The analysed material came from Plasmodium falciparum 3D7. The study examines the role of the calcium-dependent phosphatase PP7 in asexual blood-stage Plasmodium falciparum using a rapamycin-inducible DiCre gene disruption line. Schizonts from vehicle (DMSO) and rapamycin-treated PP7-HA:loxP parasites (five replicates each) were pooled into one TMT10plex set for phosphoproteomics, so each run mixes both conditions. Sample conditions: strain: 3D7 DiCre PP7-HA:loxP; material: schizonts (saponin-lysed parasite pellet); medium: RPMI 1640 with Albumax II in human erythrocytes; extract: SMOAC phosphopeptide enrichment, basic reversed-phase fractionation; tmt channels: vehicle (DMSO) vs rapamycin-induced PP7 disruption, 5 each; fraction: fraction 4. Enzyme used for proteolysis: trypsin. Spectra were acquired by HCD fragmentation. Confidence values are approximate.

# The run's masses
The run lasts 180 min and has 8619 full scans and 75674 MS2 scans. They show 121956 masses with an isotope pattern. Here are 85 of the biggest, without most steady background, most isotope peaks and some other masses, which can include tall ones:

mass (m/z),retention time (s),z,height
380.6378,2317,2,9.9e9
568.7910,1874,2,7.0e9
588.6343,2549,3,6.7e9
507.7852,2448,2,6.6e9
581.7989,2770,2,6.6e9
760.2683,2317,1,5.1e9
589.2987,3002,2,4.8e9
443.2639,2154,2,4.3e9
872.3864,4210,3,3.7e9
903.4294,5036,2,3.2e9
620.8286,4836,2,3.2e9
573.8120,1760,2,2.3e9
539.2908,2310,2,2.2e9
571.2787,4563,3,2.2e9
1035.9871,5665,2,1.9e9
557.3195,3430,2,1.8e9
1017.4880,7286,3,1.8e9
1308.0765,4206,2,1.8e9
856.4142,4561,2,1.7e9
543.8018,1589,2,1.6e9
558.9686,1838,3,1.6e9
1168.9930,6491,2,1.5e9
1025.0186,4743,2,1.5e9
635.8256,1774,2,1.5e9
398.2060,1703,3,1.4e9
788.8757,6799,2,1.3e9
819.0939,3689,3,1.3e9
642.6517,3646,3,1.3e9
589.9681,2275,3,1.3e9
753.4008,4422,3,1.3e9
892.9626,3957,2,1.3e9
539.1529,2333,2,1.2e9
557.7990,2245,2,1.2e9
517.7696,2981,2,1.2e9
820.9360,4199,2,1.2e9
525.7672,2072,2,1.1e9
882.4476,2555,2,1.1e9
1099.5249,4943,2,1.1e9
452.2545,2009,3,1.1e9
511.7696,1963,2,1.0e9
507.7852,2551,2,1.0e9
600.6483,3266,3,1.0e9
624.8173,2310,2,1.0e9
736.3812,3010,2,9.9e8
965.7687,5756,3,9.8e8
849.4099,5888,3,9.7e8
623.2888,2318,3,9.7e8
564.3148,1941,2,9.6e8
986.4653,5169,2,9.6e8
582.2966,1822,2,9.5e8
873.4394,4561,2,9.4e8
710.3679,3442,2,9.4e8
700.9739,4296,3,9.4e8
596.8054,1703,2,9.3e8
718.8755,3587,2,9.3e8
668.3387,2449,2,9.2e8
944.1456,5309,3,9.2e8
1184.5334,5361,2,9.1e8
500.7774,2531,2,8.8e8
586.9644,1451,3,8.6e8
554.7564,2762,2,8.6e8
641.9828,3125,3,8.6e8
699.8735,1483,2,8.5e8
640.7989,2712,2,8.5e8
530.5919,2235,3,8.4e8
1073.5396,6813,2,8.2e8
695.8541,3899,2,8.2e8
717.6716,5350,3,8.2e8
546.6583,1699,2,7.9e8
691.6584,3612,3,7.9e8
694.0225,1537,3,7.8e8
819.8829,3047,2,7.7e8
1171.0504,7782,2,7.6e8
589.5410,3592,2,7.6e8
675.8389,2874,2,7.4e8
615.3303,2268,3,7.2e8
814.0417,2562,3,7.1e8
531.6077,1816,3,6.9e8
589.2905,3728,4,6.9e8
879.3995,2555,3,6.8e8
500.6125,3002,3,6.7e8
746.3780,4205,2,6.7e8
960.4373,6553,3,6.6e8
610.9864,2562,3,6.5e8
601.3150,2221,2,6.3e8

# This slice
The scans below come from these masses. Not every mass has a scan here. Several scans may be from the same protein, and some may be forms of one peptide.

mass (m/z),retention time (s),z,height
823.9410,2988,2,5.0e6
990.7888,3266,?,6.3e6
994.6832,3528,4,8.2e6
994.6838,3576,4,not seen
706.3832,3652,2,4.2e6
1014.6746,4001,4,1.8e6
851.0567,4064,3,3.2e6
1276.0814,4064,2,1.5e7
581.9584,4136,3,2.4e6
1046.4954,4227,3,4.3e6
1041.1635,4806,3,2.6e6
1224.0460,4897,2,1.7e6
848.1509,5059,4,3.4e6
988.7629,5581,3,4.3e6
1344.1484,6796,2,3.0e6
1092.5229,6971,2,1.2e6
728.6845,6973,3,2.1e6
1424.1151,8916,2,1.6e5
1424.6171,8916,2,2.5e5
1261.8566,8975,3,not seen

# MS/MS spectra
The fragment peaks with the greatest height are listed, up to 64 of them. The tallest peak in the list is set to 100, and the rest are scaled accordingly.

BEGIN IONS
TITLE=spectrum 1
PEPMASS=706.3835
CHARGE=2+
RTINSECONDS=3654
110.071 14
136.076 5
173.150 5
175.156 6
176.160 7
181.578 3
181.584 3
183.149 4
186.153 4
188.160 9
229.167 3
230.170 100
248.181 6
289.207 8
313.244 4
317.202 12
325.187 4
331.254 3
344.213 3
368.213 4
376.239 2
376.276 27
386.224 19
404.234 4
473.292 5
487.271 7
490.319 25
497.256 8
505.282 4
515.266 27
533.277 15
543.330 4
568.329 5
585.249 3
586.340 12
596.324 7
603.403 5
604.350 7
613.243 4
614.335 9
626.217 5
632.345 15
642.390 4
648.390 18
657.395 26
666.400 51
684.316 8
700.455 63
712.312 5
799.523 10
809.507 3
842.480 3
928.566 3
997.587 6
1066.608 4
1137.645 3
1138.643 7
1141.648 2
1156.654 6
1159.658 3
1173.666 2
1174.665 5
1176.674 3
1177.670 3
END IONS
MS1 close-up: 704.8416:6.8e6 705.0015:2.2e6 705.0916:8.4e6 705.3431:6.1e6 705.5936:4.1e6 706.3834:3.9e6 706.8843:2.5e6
Sequences that fit:
#1 [TMT6plex]-SS[Phospho]EVPINK[TMT6plex], probability 0.99
From: U4/U6 small nuclear ribonucleoprotein PRP3, putative (PF3D7_1309300, Q8IEM1)
What each peak is: 376.276 y1, 490.319 y2, 603.403 y3, 700.455 y4, 799.523 y5, 928.566 y6, 317.202 b1, 613.243 b3, 712.312 b4, 473.292 y2-NH3, 997.587 y7-H3PO4, 386.224 b2-H3PO4, 515.266 b3-H3PO4, 614.335 b4-H3PO4, 289.207 a1, 585.249 a3, 684.316 a4, 657.395 prec-H3PO4^2, 325.187 internal PIN, 230.170 tag ion

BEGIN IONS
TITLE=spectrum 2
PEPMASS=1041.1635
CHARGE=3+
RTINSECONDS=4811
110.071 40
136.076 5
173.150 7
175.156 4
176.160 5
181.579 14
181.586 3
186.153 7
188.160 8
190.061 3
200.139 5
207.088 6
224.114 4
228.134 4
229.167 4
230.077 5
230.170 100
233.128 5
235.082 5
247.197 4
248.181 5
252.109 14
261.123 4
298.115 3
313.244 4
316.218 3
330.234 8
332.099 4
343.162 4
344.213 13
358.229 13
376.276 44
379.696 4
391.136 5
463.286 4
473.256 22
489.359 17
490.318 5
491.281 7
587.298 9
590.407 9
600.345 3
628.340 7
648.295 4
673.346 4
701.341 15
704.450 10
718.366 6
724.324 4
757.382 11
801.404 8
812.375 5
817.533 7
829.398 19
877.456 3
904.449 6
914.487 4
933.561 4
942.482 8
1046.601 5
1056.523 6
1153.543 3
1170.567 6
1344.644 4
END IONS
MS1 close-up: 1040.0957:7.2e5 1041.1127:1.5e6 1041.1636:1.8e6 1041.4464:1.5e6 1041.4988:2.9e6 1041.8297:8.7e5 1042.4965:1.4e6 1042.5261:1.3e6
Sequences that fit:
#1 [TMT6plex]-QDNNQLNNS[Phospho]MENHNINDLNTLK[TMT6plex], probability 0.99
From: Phosphoenolpyruvate carboxylase (PF3D7_1426700, Q8ILJ7)
What each peak is: 376.276 y1, 489.359 y2, 590.407 y3, 704.450 y4, 817.533 y5, 1046.601 y7, 358.229 b1, 473.256 b2, 587.298 b3, 701.341 b4, 829.398 b5, 942.482 b6, 1056.523 b7, 1170.567 b8, 344.213 y4-NH3^2, 812.375 b5-NH3, 1153.543 b8-NH3, 330.234 a1, 673.346 a4, 801.404 a5, 914.487 a6, 200.139 internal LN-CO, 224.114 internal NH-CO, 228.134 internal LN, 230.077 internal DN, 252.109 internal NH, 343.162 internal IND, 110.071 Imm-H, 230.170 tag ion

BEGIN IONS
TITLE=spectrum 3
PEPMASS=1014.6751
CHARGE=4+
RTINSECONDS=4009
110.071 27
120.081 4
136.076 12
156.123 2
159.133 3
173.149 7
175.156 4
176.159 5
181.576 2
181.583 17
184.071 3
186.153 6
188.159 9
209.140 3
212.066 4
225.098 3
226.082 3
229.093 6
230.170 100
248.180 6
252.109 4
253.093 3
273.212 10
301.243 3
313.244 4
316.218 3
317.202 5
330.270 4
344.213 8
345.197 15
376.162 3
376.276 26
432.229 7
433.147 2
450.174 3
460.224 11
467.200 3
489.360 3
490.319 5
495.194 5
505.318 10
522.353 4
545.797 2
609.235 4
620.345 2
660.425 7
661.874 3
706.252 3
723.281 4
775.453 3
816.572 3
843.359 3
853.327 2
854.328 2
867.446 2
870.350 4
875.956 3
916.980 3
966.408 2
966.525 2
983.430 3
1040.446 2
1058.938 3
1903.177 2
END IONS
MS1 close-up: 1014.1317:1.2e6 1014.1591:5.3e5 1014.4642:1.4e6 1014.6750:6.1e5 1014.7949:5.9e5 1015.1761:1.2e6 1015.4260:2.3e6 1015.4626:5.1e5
Sequences that fit:
#1 [Acetyl]-SNNHNNFIYC[Carbamidomethyl]S[Phospho]GTEDDHVNNAET[Phospho]GGK[TMT6plex]EDEK[TMT6plex], probability 0.25
#2 [Acetyl]-SNNHNNFIYC[Carbamidomethyl]S[Phospho]GT[Phospho]EDDHVNNAETGGK[TMT6plex]EDEK[TMT6plex], probability 0.20
#3 [Acetyl]-SNNHNNFIYC[Carbamidomethyl]SGT[Phospho]EDDHVNNAET[Phospho]GGK[TMT6plex]EDEK[TMT6plex], probability 0.15
#4 [Acetyl]-SNNHNNFIY[Phospho]C[Carbamidomethyl]S[Phospho]GTEDDHVNNAETGGK[TMT6plex]EDEK[TMT6plex], probability 0.10
From: Phosphoenolpyruvate carboxylase (PF3D7_1426700, Q8ILJ7), if the peptide is right
What each peak is for the first candidate: 376.276 y1, 505.318 y2, 620.345 y3, 495.194 b4, 609.235 b5, 723.281 b6, 870.350 b7, 983.430 b8, 226.082 b2-H2O, 706.252 b6-NH3, 853.327 b7-NH3, 966.408 b8-NH3, 467.200 a4, 376.162 internal NNF, 110.071 Imm-H, 120.081 Imm-F, 136.076 Imm-Y, 230.170 tag ion, 854.328 b7-NH3+i

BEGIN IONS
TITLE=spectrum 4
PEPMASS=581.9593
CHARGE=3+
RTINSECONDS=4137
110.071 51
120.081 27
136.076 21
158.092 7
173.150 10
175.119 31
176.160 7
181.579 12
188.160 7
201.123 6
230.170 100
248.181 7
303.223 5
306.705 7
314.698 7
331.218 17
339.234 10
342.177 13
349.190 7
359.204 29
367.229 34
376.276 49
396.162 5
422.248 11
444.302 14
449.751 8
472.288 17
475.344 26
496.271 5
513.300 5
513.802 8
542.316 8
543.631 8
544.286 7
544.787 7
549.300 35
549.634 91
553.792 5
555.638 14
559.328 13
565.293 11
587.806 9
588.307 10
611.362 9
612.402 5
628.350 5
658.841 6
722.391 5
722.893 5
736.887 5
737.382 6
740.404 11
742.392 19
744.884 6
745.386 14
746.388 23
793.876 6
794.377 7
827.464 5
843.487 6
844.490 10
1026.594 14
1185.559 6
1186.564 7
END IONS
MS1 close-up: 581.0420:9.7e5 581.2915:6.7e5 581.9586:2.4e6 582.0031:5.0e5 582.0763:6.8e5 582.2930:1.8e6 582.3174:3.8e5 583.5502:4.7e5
Sequences that fit:
#1 [TMT6plex]-TIDS[Phospho]NFERIPSR, probability 0.99
From: Phosphoenolpyruvate carboxylase (PF3D7_1426700, Q8ILJ7)
What each peak is: 175.119 y1, 359.204 y3, 472.288 y4, 314.698 y5^2, 331.218 b1, 444.302 b2, 559.328 b3, 158.092 y1-NH3, 342.177 y3-NH3, 611.362 y5-NH3, 740.404 y6-NH3, 544.286 y9-H3PO4^2, 628.350 b4-H3PO4, 742.392 b5-H3PO4, 587.806 b8-H3PO4^2, 303.223 a1, 549.300 prec-H3PO4^3, 120.081 Imm-F, 230.170 tag ion, 544.787 y9-H3PO4^2+i, 588.307 b8-H3PO4^2+i

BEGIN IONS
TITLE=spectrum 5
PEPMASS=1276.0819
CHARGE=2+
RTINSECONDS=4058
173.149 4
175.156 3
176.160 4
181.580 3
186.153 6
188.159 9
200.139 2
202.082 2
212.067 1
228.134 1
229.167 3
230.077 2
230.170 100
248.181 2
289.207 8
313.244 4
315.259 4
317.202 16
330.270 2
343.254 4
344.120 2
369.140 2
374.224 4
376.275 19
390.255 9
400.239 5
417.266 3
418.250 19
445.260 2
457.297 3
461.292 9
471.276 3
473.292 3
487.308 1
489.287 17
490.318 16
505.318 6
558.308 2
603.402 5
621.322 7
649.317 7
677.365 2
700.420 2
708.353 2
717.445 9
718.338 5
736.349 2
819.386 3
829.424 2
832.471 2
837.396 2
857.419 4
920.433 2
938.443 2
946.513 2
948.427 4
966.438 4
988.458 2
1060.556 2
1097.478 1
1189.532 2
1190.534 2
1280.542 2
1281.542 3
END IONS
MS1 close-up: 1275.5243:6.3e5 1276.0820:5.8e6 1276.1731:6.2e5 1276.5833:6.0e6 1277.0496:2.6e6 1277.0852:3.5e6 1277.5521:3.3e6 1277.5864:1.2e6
Sequences that fit:
#1 [TMT6plex]-STAC[Carbamidomethyl]STEMS[Phospho]NINNDNINK[TMT6plex], probability 0.99
From: Ankyrin-repeat protein, putative (PF3D7_0627100, C6KTA7)
What each peak is: 376.275 y1, 490.318 y2, 603.402 y3, 717.445 y4, 832.471 y5, 946.513 y6, 1060.556 y7, 317.202 b1, 418.250 b2, 489.287 b3, 649.317 b4, 736.349 b5, 837.396 b6, 966.438 b7, 1097.478 b8, 473.292 y2-NH3, 700.420 y4-NH3, 400.239 b2-H2O, 471.276 b3-H2O, 718.338 b5-H2O, 819.386 b6-H2O, 948.427 b7-H2O, 1280.542 b10-H3PO4, 289.207 a1, 390.255 a2, 461.292 a3, 621.322 a4, 708.353 a5, 938.443 a7, 200.139 internal NI-CO, 202.082 internal ND-CO, 228.134 internal NI, 230.077 internal ND, 344.120 internal NND, 230.170 tag ion, 1281.542 b10-H3PO4+i

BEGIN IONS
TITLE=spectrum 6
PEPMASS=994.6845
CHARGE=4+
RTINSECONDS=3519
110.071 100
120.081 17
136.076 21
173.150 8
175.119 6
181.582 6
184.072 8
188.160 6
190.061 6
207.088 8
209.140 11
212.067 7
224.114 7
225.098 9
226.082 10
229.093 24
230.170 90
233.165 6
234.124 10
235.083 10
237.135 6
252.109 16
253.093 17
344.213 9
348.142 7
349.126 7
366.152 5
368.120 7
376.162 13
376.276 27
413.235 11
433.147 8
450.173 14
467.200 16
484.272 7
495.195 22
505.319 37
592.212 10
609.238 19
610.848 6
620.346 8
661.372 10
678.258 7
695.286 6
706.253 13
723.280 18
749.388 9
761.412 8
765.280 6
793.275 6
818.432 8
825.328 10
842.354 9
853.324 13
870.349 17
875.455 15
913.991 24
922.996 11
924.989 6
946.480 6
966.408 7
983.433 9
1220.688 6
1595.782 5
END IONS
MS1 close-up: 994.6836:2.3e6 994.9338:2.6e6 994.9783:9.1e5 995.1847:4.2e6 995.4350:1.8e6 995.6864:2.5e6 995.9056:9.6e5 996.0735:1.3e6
Sequences that fit:
#1 [Acetyl]-SNNHNNFIYC[Carbamidomethyl]S[Phospho]GTEDDHVNNAETGGK[TMT6plex]EDEK[TMT6plex], probability 0.55
#2 [Acetyl]-SNNHNNFIYC[Carbamidomethyl]SGT[Phospho]EDDHVNNAETGGK[TMT6plex]EDEK[TMT6plex], probability 0.30
#3 [Acetyl]-SNNHNNFIY[Phospho]C[Carbamidomethyl]SGTEDDHVNNAETGGK[TMT6plex]EDEK[TMT6plex], probability 0.10
From: Phosphoenolpyruvate carboxylase (PF3D7_1426700, Q8ILJ7)
What each peak is for the first candidate: 376.276 y1, 505.319 y2, 620.346 y3, 749.388 y4, 1220.688 y7, 610.848 y7^2, 661.372 y8^2, 761.412 y10^2, 818.432 y11^2, 875.455 y12^2, 924.989 y13^2, 495.195 b4, 609.238 b5, 723.280 b6, 870.349 b7, 983.433 b8, 226.082 b2-H2O, 592.212 b5-NH3, 706.253 b6-NH3, 853.324 b7-NH3, 966.408 b8-NH3, 467.200 a4, 695.286 a6, 842.354 a7, 209.140 internal HV-CO, 224.114 internal NH-CO, 225.098 internal DH-CO, 229.093 internal NN, 237.135 internal HV, 252.109 internal NH, 253.093 internal DH, 366.152 internal NNH, 368.120 internal DDH, 376.162 internal NNF, 110.071 Imm-H, 120.081 Imm-F, 136.076 Imm-Y, 230.170 tag ion

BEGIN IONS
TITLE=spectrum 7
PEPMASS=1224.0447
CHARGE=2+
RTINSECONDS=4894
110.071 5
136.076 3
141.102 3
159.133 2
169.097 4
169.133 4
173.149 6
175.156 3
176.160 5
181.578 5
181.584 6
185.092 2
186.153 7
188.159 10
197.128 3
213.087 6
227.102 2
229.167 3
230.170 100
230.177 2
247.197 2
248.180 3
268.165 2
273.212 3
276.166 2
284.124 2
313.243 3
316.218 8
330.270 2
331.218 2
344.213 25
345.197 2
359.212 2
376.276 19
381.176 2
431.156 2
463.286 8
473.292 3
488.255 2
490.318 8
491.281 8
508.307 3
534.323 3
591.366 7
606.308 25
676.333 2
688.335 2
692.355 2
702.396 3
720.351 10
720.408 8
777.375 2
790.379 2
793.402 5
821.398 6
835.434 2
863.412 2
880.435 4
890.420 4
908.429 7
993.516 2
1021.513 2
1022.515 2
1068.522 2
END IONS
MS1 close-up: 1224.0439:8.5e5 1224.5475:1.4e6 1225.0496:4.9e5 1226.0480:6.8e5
Sequences that fit:
#1 [TMT6plex]-NFDNTSIC[Carbamidomethyl]TS[Phospho]YDETNK[TMT6plex], probability 0.45
#2 [TMT6plex]-NFDNTSIC[Carbamidomethyl]T[Phospho]SYDETNK[TMT6plex], probability 0.30
#3 [TMT6plex]-NFDNTSIC[Carbamidomethyl]TSY[Phospho]DETNK[TMT6plex], probability 0.20
From: Ankyrin-repeat protein, putative (PF3D7_0627100, C6KTA7)
What each peak is for the first candidate: 376.276 y1, 490.318 y2, 591.366 y3, 720.408 y4, 835.434 y5, 344.213 b1, 491.281 b2, 606.308 b3, 720.351 b4, 821.398 b5, 908.429 b6, 1021.513 b7, 473.292 y2-NH3, 702.396 y4-H2O, 890.420 b6-H2O, 316.218 a1, 463.286 a2, 692.355 a4, 793.402 a5, 880.435 a6, 993.516 a7, 136.076 Imm-Y, 230.170 tag ion, 1022.515 b7+i

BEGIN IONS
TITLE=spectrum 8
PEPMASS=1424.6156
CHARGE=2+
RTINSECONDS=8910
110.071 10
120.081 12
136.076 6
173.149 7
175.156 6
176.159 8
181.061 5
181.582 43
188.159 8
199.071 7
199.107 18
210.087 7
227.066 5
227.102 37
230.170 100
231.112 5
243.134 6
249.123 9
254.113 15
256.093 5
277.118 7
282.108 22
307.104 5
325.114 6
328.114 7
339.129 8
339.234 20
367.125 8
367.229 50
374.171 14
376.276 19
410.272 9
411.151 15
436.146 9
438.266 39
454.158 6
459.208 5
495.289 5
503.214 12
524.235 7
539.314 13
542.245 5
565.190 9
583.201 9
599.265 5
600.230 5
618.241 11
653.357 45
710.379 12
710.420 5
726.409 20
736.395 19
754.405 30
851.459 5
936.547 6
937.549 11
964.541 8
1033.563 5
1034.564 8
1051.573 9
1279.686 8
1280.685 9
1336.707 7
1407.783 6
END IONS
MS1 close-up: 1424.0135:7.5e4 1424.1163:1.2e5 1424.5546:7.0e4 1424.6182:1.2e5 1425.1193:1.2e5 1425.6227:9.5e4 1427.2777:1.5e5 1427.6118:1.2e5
Sequences that fit:
#1 [TMT6plex]-HATNTPISIDGVPEFEDGT[Phospho]S[Phospho]EEL at M+1, probability 0.98
From: Protein disulfide-isomerase (PF3D7_0827900, C0H4Y6)
What each peak is: 367.229 b1, 438.266 b2, 539.314 b3, 653.357 b4, 754.405 b5, 851.459 b6, 964.541 b7, 1051.573 b8, 1279.686 b10, 1336.707 b11, 243.134 y2-H2O, 459.208 y4-H3PO4, 736.395 b5-H2O, 1033.563 b8-H2O, 339.234 a1, 410.272 a2, 726.409 a5, 936.547 a7, 374.171 internal PEF, 503.214 internal PEFE, 618.241 internal PEFED, 110.071 Imm-H, 120.081 Imm-F, 230.170 tag ion, 937.549 a7+i, 1034.564 b8-H2O+i, 1280.685 b10+i

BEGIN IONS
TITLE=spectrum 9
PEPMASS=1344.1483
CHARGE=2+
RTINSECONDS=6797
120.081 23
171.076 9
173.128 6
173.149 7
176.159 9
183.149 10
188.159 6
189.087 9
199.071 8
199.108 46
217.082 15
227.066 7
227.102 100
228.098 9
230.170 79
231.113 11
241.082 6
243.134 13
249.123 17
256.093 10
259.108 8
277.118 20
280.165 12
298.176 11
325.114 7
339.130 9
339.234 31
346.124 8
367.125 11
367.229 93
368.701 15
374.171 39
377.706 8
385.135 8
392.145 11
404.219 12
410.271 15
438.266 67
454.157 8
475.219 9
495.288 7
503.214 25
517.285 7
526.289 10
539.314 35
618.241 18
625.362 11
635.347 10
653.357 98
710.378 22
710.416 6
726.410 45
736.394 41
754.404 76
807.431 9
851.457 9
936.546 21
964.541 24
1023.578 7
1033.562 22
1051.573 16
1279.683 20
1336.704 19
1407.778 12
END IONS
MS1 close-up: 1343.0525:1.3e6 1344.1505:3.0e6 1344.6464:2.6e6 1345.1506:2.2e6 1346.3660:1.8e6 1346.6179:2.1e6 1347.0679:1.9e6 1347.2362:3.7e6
Sequences that fit:
#1 [TMT6plex]-HATNTPISIDGVPEFEDGTSEEL, probability 0.90
From: Protein disulfide-isomerase (PF3D7_0827900, C0H4Y6)
What each peak is: 367.229 b1, 438.266 b2, 539.314 b3, 653.357 b4, 754.404 b5, 851.457 b6, 964.541 b7, 1051.573 b8, 1279.683 b10, 1336.704 b11, 243.134 y2-H2O, 635.347 b4-H2O, 736.394 b5-H2O, 1033.562 b8-H2O, 339.234 a1, 410.271 a2, 625.362 a4, 726.410 a5, 936.546 a7, 1023.578 a8, 171.076 internal TS-H2O, 189.087 internal TS, 199.071 internal SE-H2O, 199.108 internal TP, 217.082 internal SE, 227.102 internal PE, 249.123 internal EF-CO, 259.108 internal EF-H2O, 277.118 internal EF, 280.165 internal PIS-H2O, 298.176 internal PIS, 346.124 internal SEE, 374.171 internal PEF, 392.145 internal FED, 503.214 internal PEFE, 526.289 internal PISID, 618.241 internal PEFED, 120.081 Imm-F, 230.170 tag ion

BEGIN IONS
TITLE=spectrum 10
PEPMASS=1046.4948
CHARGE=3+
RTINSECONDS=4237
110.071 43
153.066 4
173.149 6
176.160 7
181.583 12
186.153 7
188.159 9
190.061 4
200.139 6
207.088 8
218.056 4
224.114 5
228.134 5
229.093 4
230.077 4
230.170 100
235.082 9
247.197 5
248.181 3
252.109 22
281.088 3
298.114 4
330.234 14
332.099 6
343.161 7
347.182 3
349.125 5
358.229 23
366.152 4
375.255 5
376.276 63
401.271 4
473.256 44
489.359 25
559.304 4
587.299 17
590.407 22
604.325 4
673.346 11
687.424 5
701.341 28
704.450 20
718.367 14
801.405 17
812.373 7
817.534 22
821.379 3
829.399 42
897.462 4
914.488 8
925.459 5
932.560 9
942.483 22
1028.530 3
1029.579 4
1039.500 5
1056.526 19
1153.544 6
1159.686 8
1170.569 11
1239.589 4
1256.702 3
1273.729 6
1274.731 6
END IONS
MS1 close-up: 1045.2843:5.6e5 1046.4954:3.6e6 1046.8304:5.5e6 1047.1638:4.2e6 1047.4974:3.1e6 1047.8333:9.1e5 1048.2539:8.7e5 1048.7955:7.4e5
Compared with scan 2, this peptide measures about 15.99 Da heavier. Recurring here: that scan's b6, b7, b8, y1, y2, y3, y4 and y5.
Sequences that fit:
#1 [TMT6plex]-QDNNQLNNS[Phospho]M[Oxidation]ENHNINDLNTLK[TMT6plex], probability 0.99
From: Phosphoenolpyruvate carboxylase (PF3D7_1426700, Q8ILJ7)
What each peak is: 376.276 y1, 489.359 y2, 590.407 y3, 704.450 y4, 817.534 y5, 932.560 y6, 1159.686 y8, 1273.729 y9, 358.229 b1, 473.256 b2, 587.299 b3, 701.341 b4, 829.399 b5, 942.483 b6, 1056.526 b7, 1170.569 b8, 687.424 y4-NH3, 1029.579 y7-NH3, 1256.702 y9-NH3, 812.373 b5-NH3, 925.459 b6-NH3, 1039.500 b7-NH3, 1153.544 b8-NH3, 1239.589 b9-H3PO4, 330.234 a1, 559.304 a3, 673.346 a4, 801.405 a5, 914.488 a6, 1028.530 a7, 200.139 internal LN-CO, 224.114 internal NH-CO, 228.134 internal LN, 229.093 internal NN, 230.077 internal DN, 252.109 internal NH, 343.161 internal IND, 366.152 internal NHN, 110.071 Imm-H, 230.170 tag ion, 1274.731 y9+i

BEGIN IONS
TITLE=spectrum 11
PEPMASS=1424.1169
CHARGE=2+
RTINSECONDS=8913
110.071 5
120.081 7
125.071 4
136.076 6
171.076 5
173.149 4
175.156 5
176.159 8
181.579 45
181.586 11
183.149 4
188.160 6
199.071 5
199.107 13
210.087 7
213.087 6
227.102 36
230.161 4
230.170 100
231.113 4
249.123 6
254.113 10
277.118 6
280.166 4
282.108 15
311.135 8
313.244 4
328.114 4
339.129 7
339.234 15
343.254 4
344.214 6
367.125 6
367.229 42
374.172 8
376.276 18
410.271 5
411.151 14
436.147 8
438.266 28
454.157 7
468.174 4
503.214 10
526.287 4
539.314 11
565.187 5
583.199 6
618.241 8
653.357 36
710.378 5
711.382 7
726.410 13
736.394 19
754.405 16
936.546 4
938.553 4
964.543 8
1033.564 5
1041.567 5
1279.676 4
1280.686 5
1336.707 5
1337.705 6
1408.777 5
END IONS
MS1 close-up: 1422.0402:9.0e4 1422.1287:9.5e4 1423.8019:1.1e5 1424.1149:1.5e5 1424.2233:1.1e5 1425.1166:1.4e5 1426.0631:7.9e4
Against scan 9, the neutral mass is about 159.94 Da heavier. Recurring here: scan 9's b1, b2, b3, b4, b5, b7, b10 and b11.
Sequences that fit:
#1 [TMT6plex]-HATNTPISIDGVPEFEDGT[Phospho]S[Phospho]EEL, probability 0.80
From: Protein disulfide-isomerase (PF3D7_0827900, C0H4Y6), if the peptide is right
What each peak is: 367.229 b1, 438.266 b2, 539.314 b3, 653.357 b4, 754.405 b5, 964.543 b7, 1279.676 b10, 1336.707 b11, 736.394 b5-H2O, 1033.564 b8-H2O, 339.234 a1, 410.271 a2, 726.410 a5, 936.546 a7, 374.172 internal PEF, 503.214 internal PEFE, 526.287 internal PISID, 618.241 internal PEFED, 110.071 Imm-H, 120.081 Imm-F, 230.170 tag ion, 1280.686 b10+i, 1337.705 b11+i

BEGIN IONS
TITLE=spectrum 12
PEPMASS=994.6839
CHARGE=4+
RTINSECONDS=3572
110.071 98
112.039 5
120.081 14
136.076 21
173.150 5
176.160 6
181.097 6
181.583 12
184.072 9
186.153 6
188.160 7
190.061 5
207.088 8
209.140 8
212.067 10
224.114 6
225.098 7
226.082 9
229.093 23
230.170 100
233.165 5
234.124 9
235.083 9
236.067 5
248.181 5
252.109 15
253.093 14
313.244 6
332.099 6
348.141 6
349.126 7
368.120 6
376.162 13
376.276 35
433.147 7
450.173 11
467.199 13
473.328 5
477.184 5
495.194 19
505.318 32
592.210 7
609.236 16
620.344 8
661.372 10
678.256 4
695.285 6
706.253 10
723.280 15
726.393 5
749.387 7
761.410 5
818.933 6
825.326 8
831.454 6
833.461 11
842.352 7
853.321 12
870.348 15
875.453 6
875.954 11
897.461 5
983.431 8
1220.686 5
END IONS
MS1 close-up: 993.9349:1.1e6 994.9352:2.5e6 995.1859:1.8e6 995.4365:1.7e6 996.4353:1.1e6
Sequences that fit:
#1 [Acetyl]-SNNHNNFIYC[Carbamidomethyl]S[Phospho]GTEDDHVNNAETGGK[TMT6plex]EDEK[TMT6plex], probability 0.45
#2 [Acetyl]-SNNHNNFIYC[Carbamidomethyl]SGT[Phospho]EDDHVNNAETGGK[TMT6plex]EDEK[TMT6plex], probability 0.25
#3 [Acetyl]-SNNHNNFIY[Phospho]C[Carbamidomethyl]SGTEDDHVNNAETGGK[TMT6plex]EDEK[TMT6plex], probability 0.20
From: Phosphoenolpyruvate carboxylase (PF3D7_1426700, Q8ILJ7)
What each peak is for the first candidate: 376.276 y1, 505.318 y2, 620.344 y3, 749.387 y4, 1220.686 y7, 661.372 y8^2, 761.410 y10^2, 875.453 y12^2, 495.194 b4, 609.236 b5, 723.280 b6, 870.348 b7, 983.431 b8, 226.082 b2-H2O, 477.184 b4-H2O, 592.210 b5-NH3, 706.253 b6-NH3, 853.321 b7-NH3, 467.199 a4, 695.285 a6, 842.352 a7, 224.114 internal NH-CO, 225.098 internal DH-CO, 229.093 internal NN, 252.109 internal NH, 253.093 internal DH, 368.120 internal DDH, 376.162 internal NNF, 110.071 Imm-H, 120.081 Imm-F, 136.076 Imm-Y, 230.170 tag ion, 875.954 y12^2+i

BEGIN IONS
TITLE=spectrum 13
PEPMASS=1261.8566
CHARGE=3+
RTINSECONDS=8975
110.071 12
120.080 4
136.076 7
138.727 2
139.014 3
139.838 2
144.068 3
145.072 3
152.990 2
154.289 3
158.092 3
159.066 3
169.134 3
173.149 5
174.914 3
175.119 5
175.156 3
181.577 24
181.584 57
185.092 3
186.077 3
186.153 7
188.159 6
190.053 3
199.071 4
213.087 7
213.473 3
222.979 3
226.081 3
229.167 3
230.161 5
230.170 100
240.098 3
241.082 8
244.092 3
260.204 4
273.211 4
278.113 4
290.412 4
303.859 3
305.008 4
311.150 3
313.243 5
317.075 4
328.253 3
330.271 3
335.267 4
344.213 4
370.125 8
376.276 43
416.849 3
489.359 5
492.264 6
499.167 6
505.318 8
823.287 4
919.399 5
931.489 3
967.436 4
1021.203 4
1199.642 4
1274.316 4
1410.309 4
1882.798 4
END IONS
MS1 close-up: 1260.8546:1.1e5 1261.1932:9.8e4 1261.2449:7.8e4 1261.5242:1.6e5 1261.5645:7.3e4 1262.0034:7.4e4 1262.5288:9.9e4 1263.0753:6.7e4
Sequences that fit: no reliable match

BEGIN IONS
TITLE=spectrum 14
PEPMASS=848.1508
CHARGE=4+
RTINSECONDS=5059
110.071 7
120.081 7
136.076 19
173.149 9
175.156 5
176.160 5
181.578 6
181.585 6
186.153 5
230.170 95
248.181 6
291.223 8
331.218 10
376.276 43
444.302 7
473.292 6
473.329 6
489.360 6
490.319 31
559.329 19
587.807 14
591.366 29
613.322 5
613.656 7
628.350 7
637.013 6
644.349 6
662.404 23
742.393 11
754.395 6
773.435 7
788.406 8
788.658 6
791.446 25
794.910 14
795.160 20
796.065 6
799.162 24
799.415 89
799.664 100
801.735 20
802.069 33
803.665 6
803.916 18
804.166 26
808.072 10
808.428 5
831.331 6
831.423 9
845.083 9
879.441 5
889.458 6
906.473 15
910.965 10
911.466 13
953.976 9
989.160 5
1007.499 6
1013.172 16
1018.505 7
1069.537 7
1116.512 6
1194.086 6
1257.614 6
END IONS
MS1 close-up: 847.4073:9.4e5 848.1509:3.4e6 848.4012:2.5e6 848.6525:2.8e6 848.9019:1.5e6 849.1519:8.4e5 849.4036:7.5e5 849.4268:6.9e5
Compared with scan 4, the neutral mass is about 1645.72 Da heavier. The peaks in common include scan 4's b1, b2 and b3.
Sequences that fit:
#1 [TMT6plex]-TIDS[Phospho]NFERIPS[Phospho]RNNVSTYDEATNK[TMT6plex], probability 0.80
#2 [TMT6plex]-TIDS[Phospho]NFERIPSRNNVS[Phospho]TYDEATNK[TMT6plex], probability 0.10
#3 [TMT6plex]-TIDS[Phospho]NFERIPSRNNVST[Phospho]YDEATNK[TMT6plex], probability 0.05
From: Phosphoenolpyruvate carboxylase (PF3D7_1426700, Q8ILJ7)
What each peak is for the first candidate: 376.276 y1, 490.319 y2, 591.366 y3, 662.404 y4, 791.446 y5, 906.473 y6, 1069.537 y7, 1257.614 y9, 331.218 b1, 444.302 b2, 559.329 b3, 473.292 y2-NH3, 773.435 y5-H2O, 953.976 y15-H3PO4^2, 628.350 b4-H3PO4, 742.393 b5-H3PO4, 889.458 b6-H3PO4, 1018.505 b7-H3PO4, 587.807 b8-H3PO4^2, 644.349 b9-H3PO4^2, 120.081 Imm-F, 136.076 Imm-Y, 230.170 tag ion

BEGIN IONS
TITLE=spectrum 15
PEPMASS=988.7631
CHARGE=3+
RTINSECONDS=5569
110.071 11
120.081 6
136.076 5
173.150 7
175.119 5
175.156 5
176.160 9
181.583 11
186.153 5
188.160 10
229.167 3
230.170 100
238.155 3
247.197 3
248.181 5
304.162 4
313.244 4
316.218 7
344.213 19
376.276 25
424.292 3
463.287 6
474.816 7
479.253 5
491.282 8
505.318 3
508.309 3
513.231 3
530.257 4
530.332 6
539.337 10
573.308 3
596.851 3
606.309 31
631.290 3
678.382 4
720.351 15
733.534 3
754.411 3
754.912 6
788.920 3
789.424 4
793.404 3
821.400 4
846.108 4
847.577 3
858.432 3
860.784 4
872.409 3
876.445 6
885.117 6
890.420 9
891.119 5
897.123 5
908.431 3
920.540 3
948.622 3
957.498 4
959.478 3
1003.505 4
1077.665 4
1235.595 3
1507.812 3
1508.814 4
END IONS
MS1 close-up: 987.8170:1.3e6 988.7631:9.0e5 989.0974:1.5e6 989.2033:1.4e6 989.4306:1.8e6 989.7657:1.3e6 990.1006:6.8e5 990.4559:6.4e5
Sequences that fit:
#1 [TMT6plex]-NFDNTS[Phospho]IC[Carbamidomethyl]T[Phospho]S[Phospho]YDETNK[TMT6plex]K[TMT6plex], probability 0.70
#2 [TMT6plex]-NFDNTSIC[Carbamidomethyl]T[Phospho]S[Phospho]Y[Phospho]DETNK[TMT6plex]K[TMT6plex], probability 0.15
#3 [TMT6plex]-NFDNTS[Phospho]IC[Carbamidomethyl]TS[Phospho]Y[Phospho]DETNK[TMT6plex]K[TMT6plex], probability 0.05
#4 [TMT6plex]-NFDNTS[Phospho]IC[Carbamidomethyl]T[Phospho]SY[Phospho]DETNK[TMT6plex]K[TMT6plex], probability 0.05
From: Ankyrin-repeat protein, putative (PF3D7_0627100, C6KTA7)
What each peak is for the first candidate: 376.276 y1, 733.534 y2, 847.577 y3, 424.292 y3^2, 948.622 y4, 474.816 y4^2, 1077.665 y5, 539.337 y5^2, 596.851 y6^2, 678.382 y7^2, 344.213 b1, 491.282 b2, 606.309 b3, 720.351 b4, 821.400 b5, 530.332 y5-H2O^2, 890.420 b6-H3PO4, 1003.505 b7-H3PO4, 316.218 a1, 463.287 a2, 793.404 a5, 120.081 Imm-F, 136.076 Imm-Y, 230.170 tag ion

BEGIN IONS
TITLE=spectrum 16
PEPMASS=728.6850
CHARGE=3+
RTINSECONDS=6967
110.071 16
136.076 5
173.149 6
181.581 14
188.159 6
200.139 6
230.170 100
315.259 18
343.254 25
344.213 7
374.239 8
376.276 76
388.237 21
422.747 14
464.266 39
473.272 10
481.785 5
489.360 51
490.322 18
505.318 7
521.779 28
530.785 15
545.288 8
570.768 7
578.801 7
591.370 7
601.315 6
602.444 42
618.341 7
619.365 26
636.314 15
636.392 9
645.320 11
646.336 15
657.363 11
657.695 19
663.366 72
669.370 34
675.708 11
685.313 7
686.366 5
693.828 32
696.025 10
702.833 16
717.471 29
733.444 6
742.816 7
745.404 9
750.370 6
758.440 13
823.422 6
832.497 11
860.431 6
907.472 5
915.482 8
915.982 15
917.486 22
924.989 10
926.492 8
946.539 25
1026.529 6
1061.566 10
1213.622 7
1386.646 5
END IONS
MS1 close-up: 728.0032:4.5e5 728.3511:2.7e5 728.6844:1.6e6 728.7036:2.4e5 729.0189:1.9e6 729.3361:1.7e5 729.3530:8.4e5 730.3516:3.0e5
Sequences that fit:
#1 [TMT6plex]-IFERS[Phospho]T[Phospho]DNDDLLK[TMT6plex], probability 0.99
From: Ankyrin-repeat protein, putative (PF3D7_0627100, C6KTA7)
What each peak is: 376.276 y1, 489.360 y2, 602.444 y3, 717.471 y4, 832.497 y5, 946.539 y6, 1061.566 y7, 343.254 b1, 490.322 b2, 619.365 b3, 388.237 b4^2, 758.440 b4-NH3, 422.747 b5-H3PO4^2, 570.768 b7-H3PO4^2, 742.816 b10-H3PO4^2, 315.259 a1, 591.370 a3, 696.025 prec-H3PO4^3, 230.170 tag ion

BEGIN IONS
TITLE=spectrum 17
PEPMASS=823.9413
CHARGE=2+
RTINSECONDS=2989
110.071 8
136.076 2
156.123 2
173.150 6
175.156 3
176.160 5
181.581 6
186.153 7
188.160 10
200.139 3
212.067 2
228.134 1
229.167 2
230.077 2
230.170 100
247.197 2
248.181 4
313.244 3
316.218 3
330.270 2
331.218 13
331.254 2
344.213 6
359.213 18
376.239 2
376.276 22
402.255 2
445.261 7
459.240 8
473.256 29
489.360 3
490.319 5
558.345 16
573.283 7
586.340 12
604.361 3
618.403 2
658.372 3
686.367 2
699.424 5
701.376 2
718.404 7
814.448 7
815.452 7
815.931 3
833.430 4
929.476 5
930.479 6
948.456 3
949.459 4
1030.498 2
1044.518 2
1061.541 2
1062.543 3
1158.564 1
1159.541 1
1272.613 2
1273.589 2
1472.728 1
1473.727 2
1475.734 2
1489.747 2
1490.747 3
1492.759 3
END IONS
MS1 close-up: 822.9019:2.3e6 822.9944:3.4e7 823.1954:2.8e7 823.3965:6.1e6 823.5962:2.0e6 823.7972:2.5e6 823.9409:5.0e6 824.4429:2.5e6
Sequences that fit:
#1 [TMT6plex]-ENIIDDNNNK[TMT6plex], probability 0.99
From: Ankyrin-repeat protein, putative (PF3D7_0627100, C6KTA7)
What each peak is: 376.276 y1, 490.319 y2, 604.361 y3, 718.404 y4, 833.430 y5, 948.456 y6, 1061.541 y7, 359.213 b1, 473.256 b2, 586.340 b3, 699.424 b4, 814.448 b5, 929.476 b6, 701.376 y4-NH3, 1044.518 y7-NH3, 331.218 a1, 445.261 a2, 558.345 a3, 230.170 tag ion, 815.452 b5+i

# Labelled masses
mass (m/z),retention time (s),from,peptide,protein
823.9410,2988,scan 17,[TMT6plex]-ENIIDDNNNK[TMT6plex],"Ankyrin-repeat protein, putative (C6KTA7)"
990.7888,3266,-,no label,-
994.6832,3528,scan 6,[Acetyl]-SNNHNNFIYC[Carbamidomethyl]S[Phospho]GTEDDHVNNAETGGK[TMT6plex]EDEK[TMT6plex] (site uncertain),Phosphoenolpyruvate carboxylase (Q8ILJ7)
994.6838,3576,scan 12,[Acetyl]-SNNHNNFIYC[Carbamidomethyl]S[Phospho]GTEDDHVNNAETGGK[TMT6plex]EDEK[TMT6plex] (site uncertain),Phosphoenolpyruvate carboxylase (Q8ILJ7)
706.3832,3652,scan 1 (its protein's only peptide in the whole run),[TMT6plex]-SS[Phospho]EVPINK[TMT6plex],"U4/U6 small nuclear ribonucleoprotein PRP3, putative (Q8IEM1) (rests on one peptide)"
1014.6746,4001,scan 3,[Acetyl]-SNNHNNFIYC[Carbamidomethyl]S[Phospho]GTEDDHVNNAET[Phospho]GGK[TMT6plex]EDEK[TMT6plex] (only a guess),"Phosphoenolpyruvate carboxylase (Q8ILJ7), if the peptide is right"
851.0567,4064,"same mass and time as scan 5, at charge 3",[TMT6plex]-STAC[Carbamidomethyl]STEMS[Phospho]NINNDNINK[TMT6plex],"Ankyrin-repeat protein, putative (C6KTA7)"
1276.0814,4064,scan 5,[TMT6plex]-STAC[Carbamidomethyl]STEMS[Phospho]NINNDNINK[TMT6plex],"Ankyrin-repeat protein, putative (C6KTA7)"
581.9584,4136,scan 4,[TMT6plex]-TIDS[Phospho]NFERIPSR,Phosphoenolpyruvate carboxylase (Q8ILJ7)
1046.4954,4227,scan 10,[TMT6plex]-QDNNQLNNS[Phospho]M[Oxidation]ENHNINDLNTLK[TMT6plex],Phosphoenolpyruvate carboxylase (Q8ILJ7)
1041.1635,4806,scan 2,[TMT6plex]-QDNNQLNNS[Phospho]MENHNINDLNTLK[TMT6plex],Phosphoenolpyruvate carboxylase (Q8ILJ7)
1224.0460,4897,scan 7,[TMT6plex]-NFDNTSIC[Carbamidomethyl]TS[Phospho]YDETNK[TMT6plex] (site uncertain),"Ankyrin-repeat protein, putative (C6KTA7)"
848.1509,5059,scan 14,[TMT6plex]-TIDS[Phospho]NFERIPS[Phospho]RNNVSTYDEATNK[TMT6plex] (site uncertain),Phosphoenolpyruvate carboxylase (Q8ILJ7)
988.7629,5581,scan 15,[TMT6plex]-NFDNTS[Phospho]IC[Carbamidomethyl]T[Phospho]S[Phospho]YDETNK[TMT6plex]K[TMT6plex] (site uncertain),"Ankyrin-repeat protein, putative (C6KTA7)"
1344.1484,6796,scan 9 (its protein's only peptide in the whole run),[TMT6plex]-HATNTPISIDGVPEFEDGTSEEL,Protein disulfide-isomerase (C0H4Y6) (rests on one peptide)
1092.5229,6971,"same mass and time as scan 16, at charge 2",[TMT6plex]-IFERS[Phospho]T[Phospho]DNDDLLK[TMT6plex],"Ankyrin-repeat protein, putative (C6KTA7)"
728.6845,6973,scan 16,[TMT6plex]-IFERS[Phospho]T[Phospho]DNDDLLK[TMT6plex],"Ankyrin-repeat protein, putative (C6KTA7)"
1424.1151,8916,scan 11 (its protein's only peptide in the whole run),[TMT6plex]-HATNTPISIDGVPEFEDGT[Phospho]S[Phospho]EEL (uncertain),"Protein disulfide-isomerase (C0H4Y6), if the peptide is right (rests on one peptide)"
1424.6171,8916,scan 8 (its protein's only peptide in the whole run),[TMT6plex]-HATNTPISIDGVPEFEDGT[Phospho]S[Phospho]EEL at M+1,Protein disulfide-isomerase (C0H4Y6) (rests on one peptide)
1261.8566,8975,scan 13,no label,-

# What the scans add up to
- Scans 2, 4, 6, 10, 12 and 14: 4 peptides of Phosphoenolpyruvate carboxylase (PF3D7_1426700, Q8ILJ7). These scans cover residues 2-31, 999-1020 and 1099-1122 of its 1148 residues. Scan 3 may belong here too.
- Scans 5, 7, 15, 16 and 17: 5 peptides of Ankyrin-repeat protein, putative (PF3D7_0627100, C6KTA7). These scans cover residues 96-113, 124-133, 477-493 and 646-658 of its 1712 residues.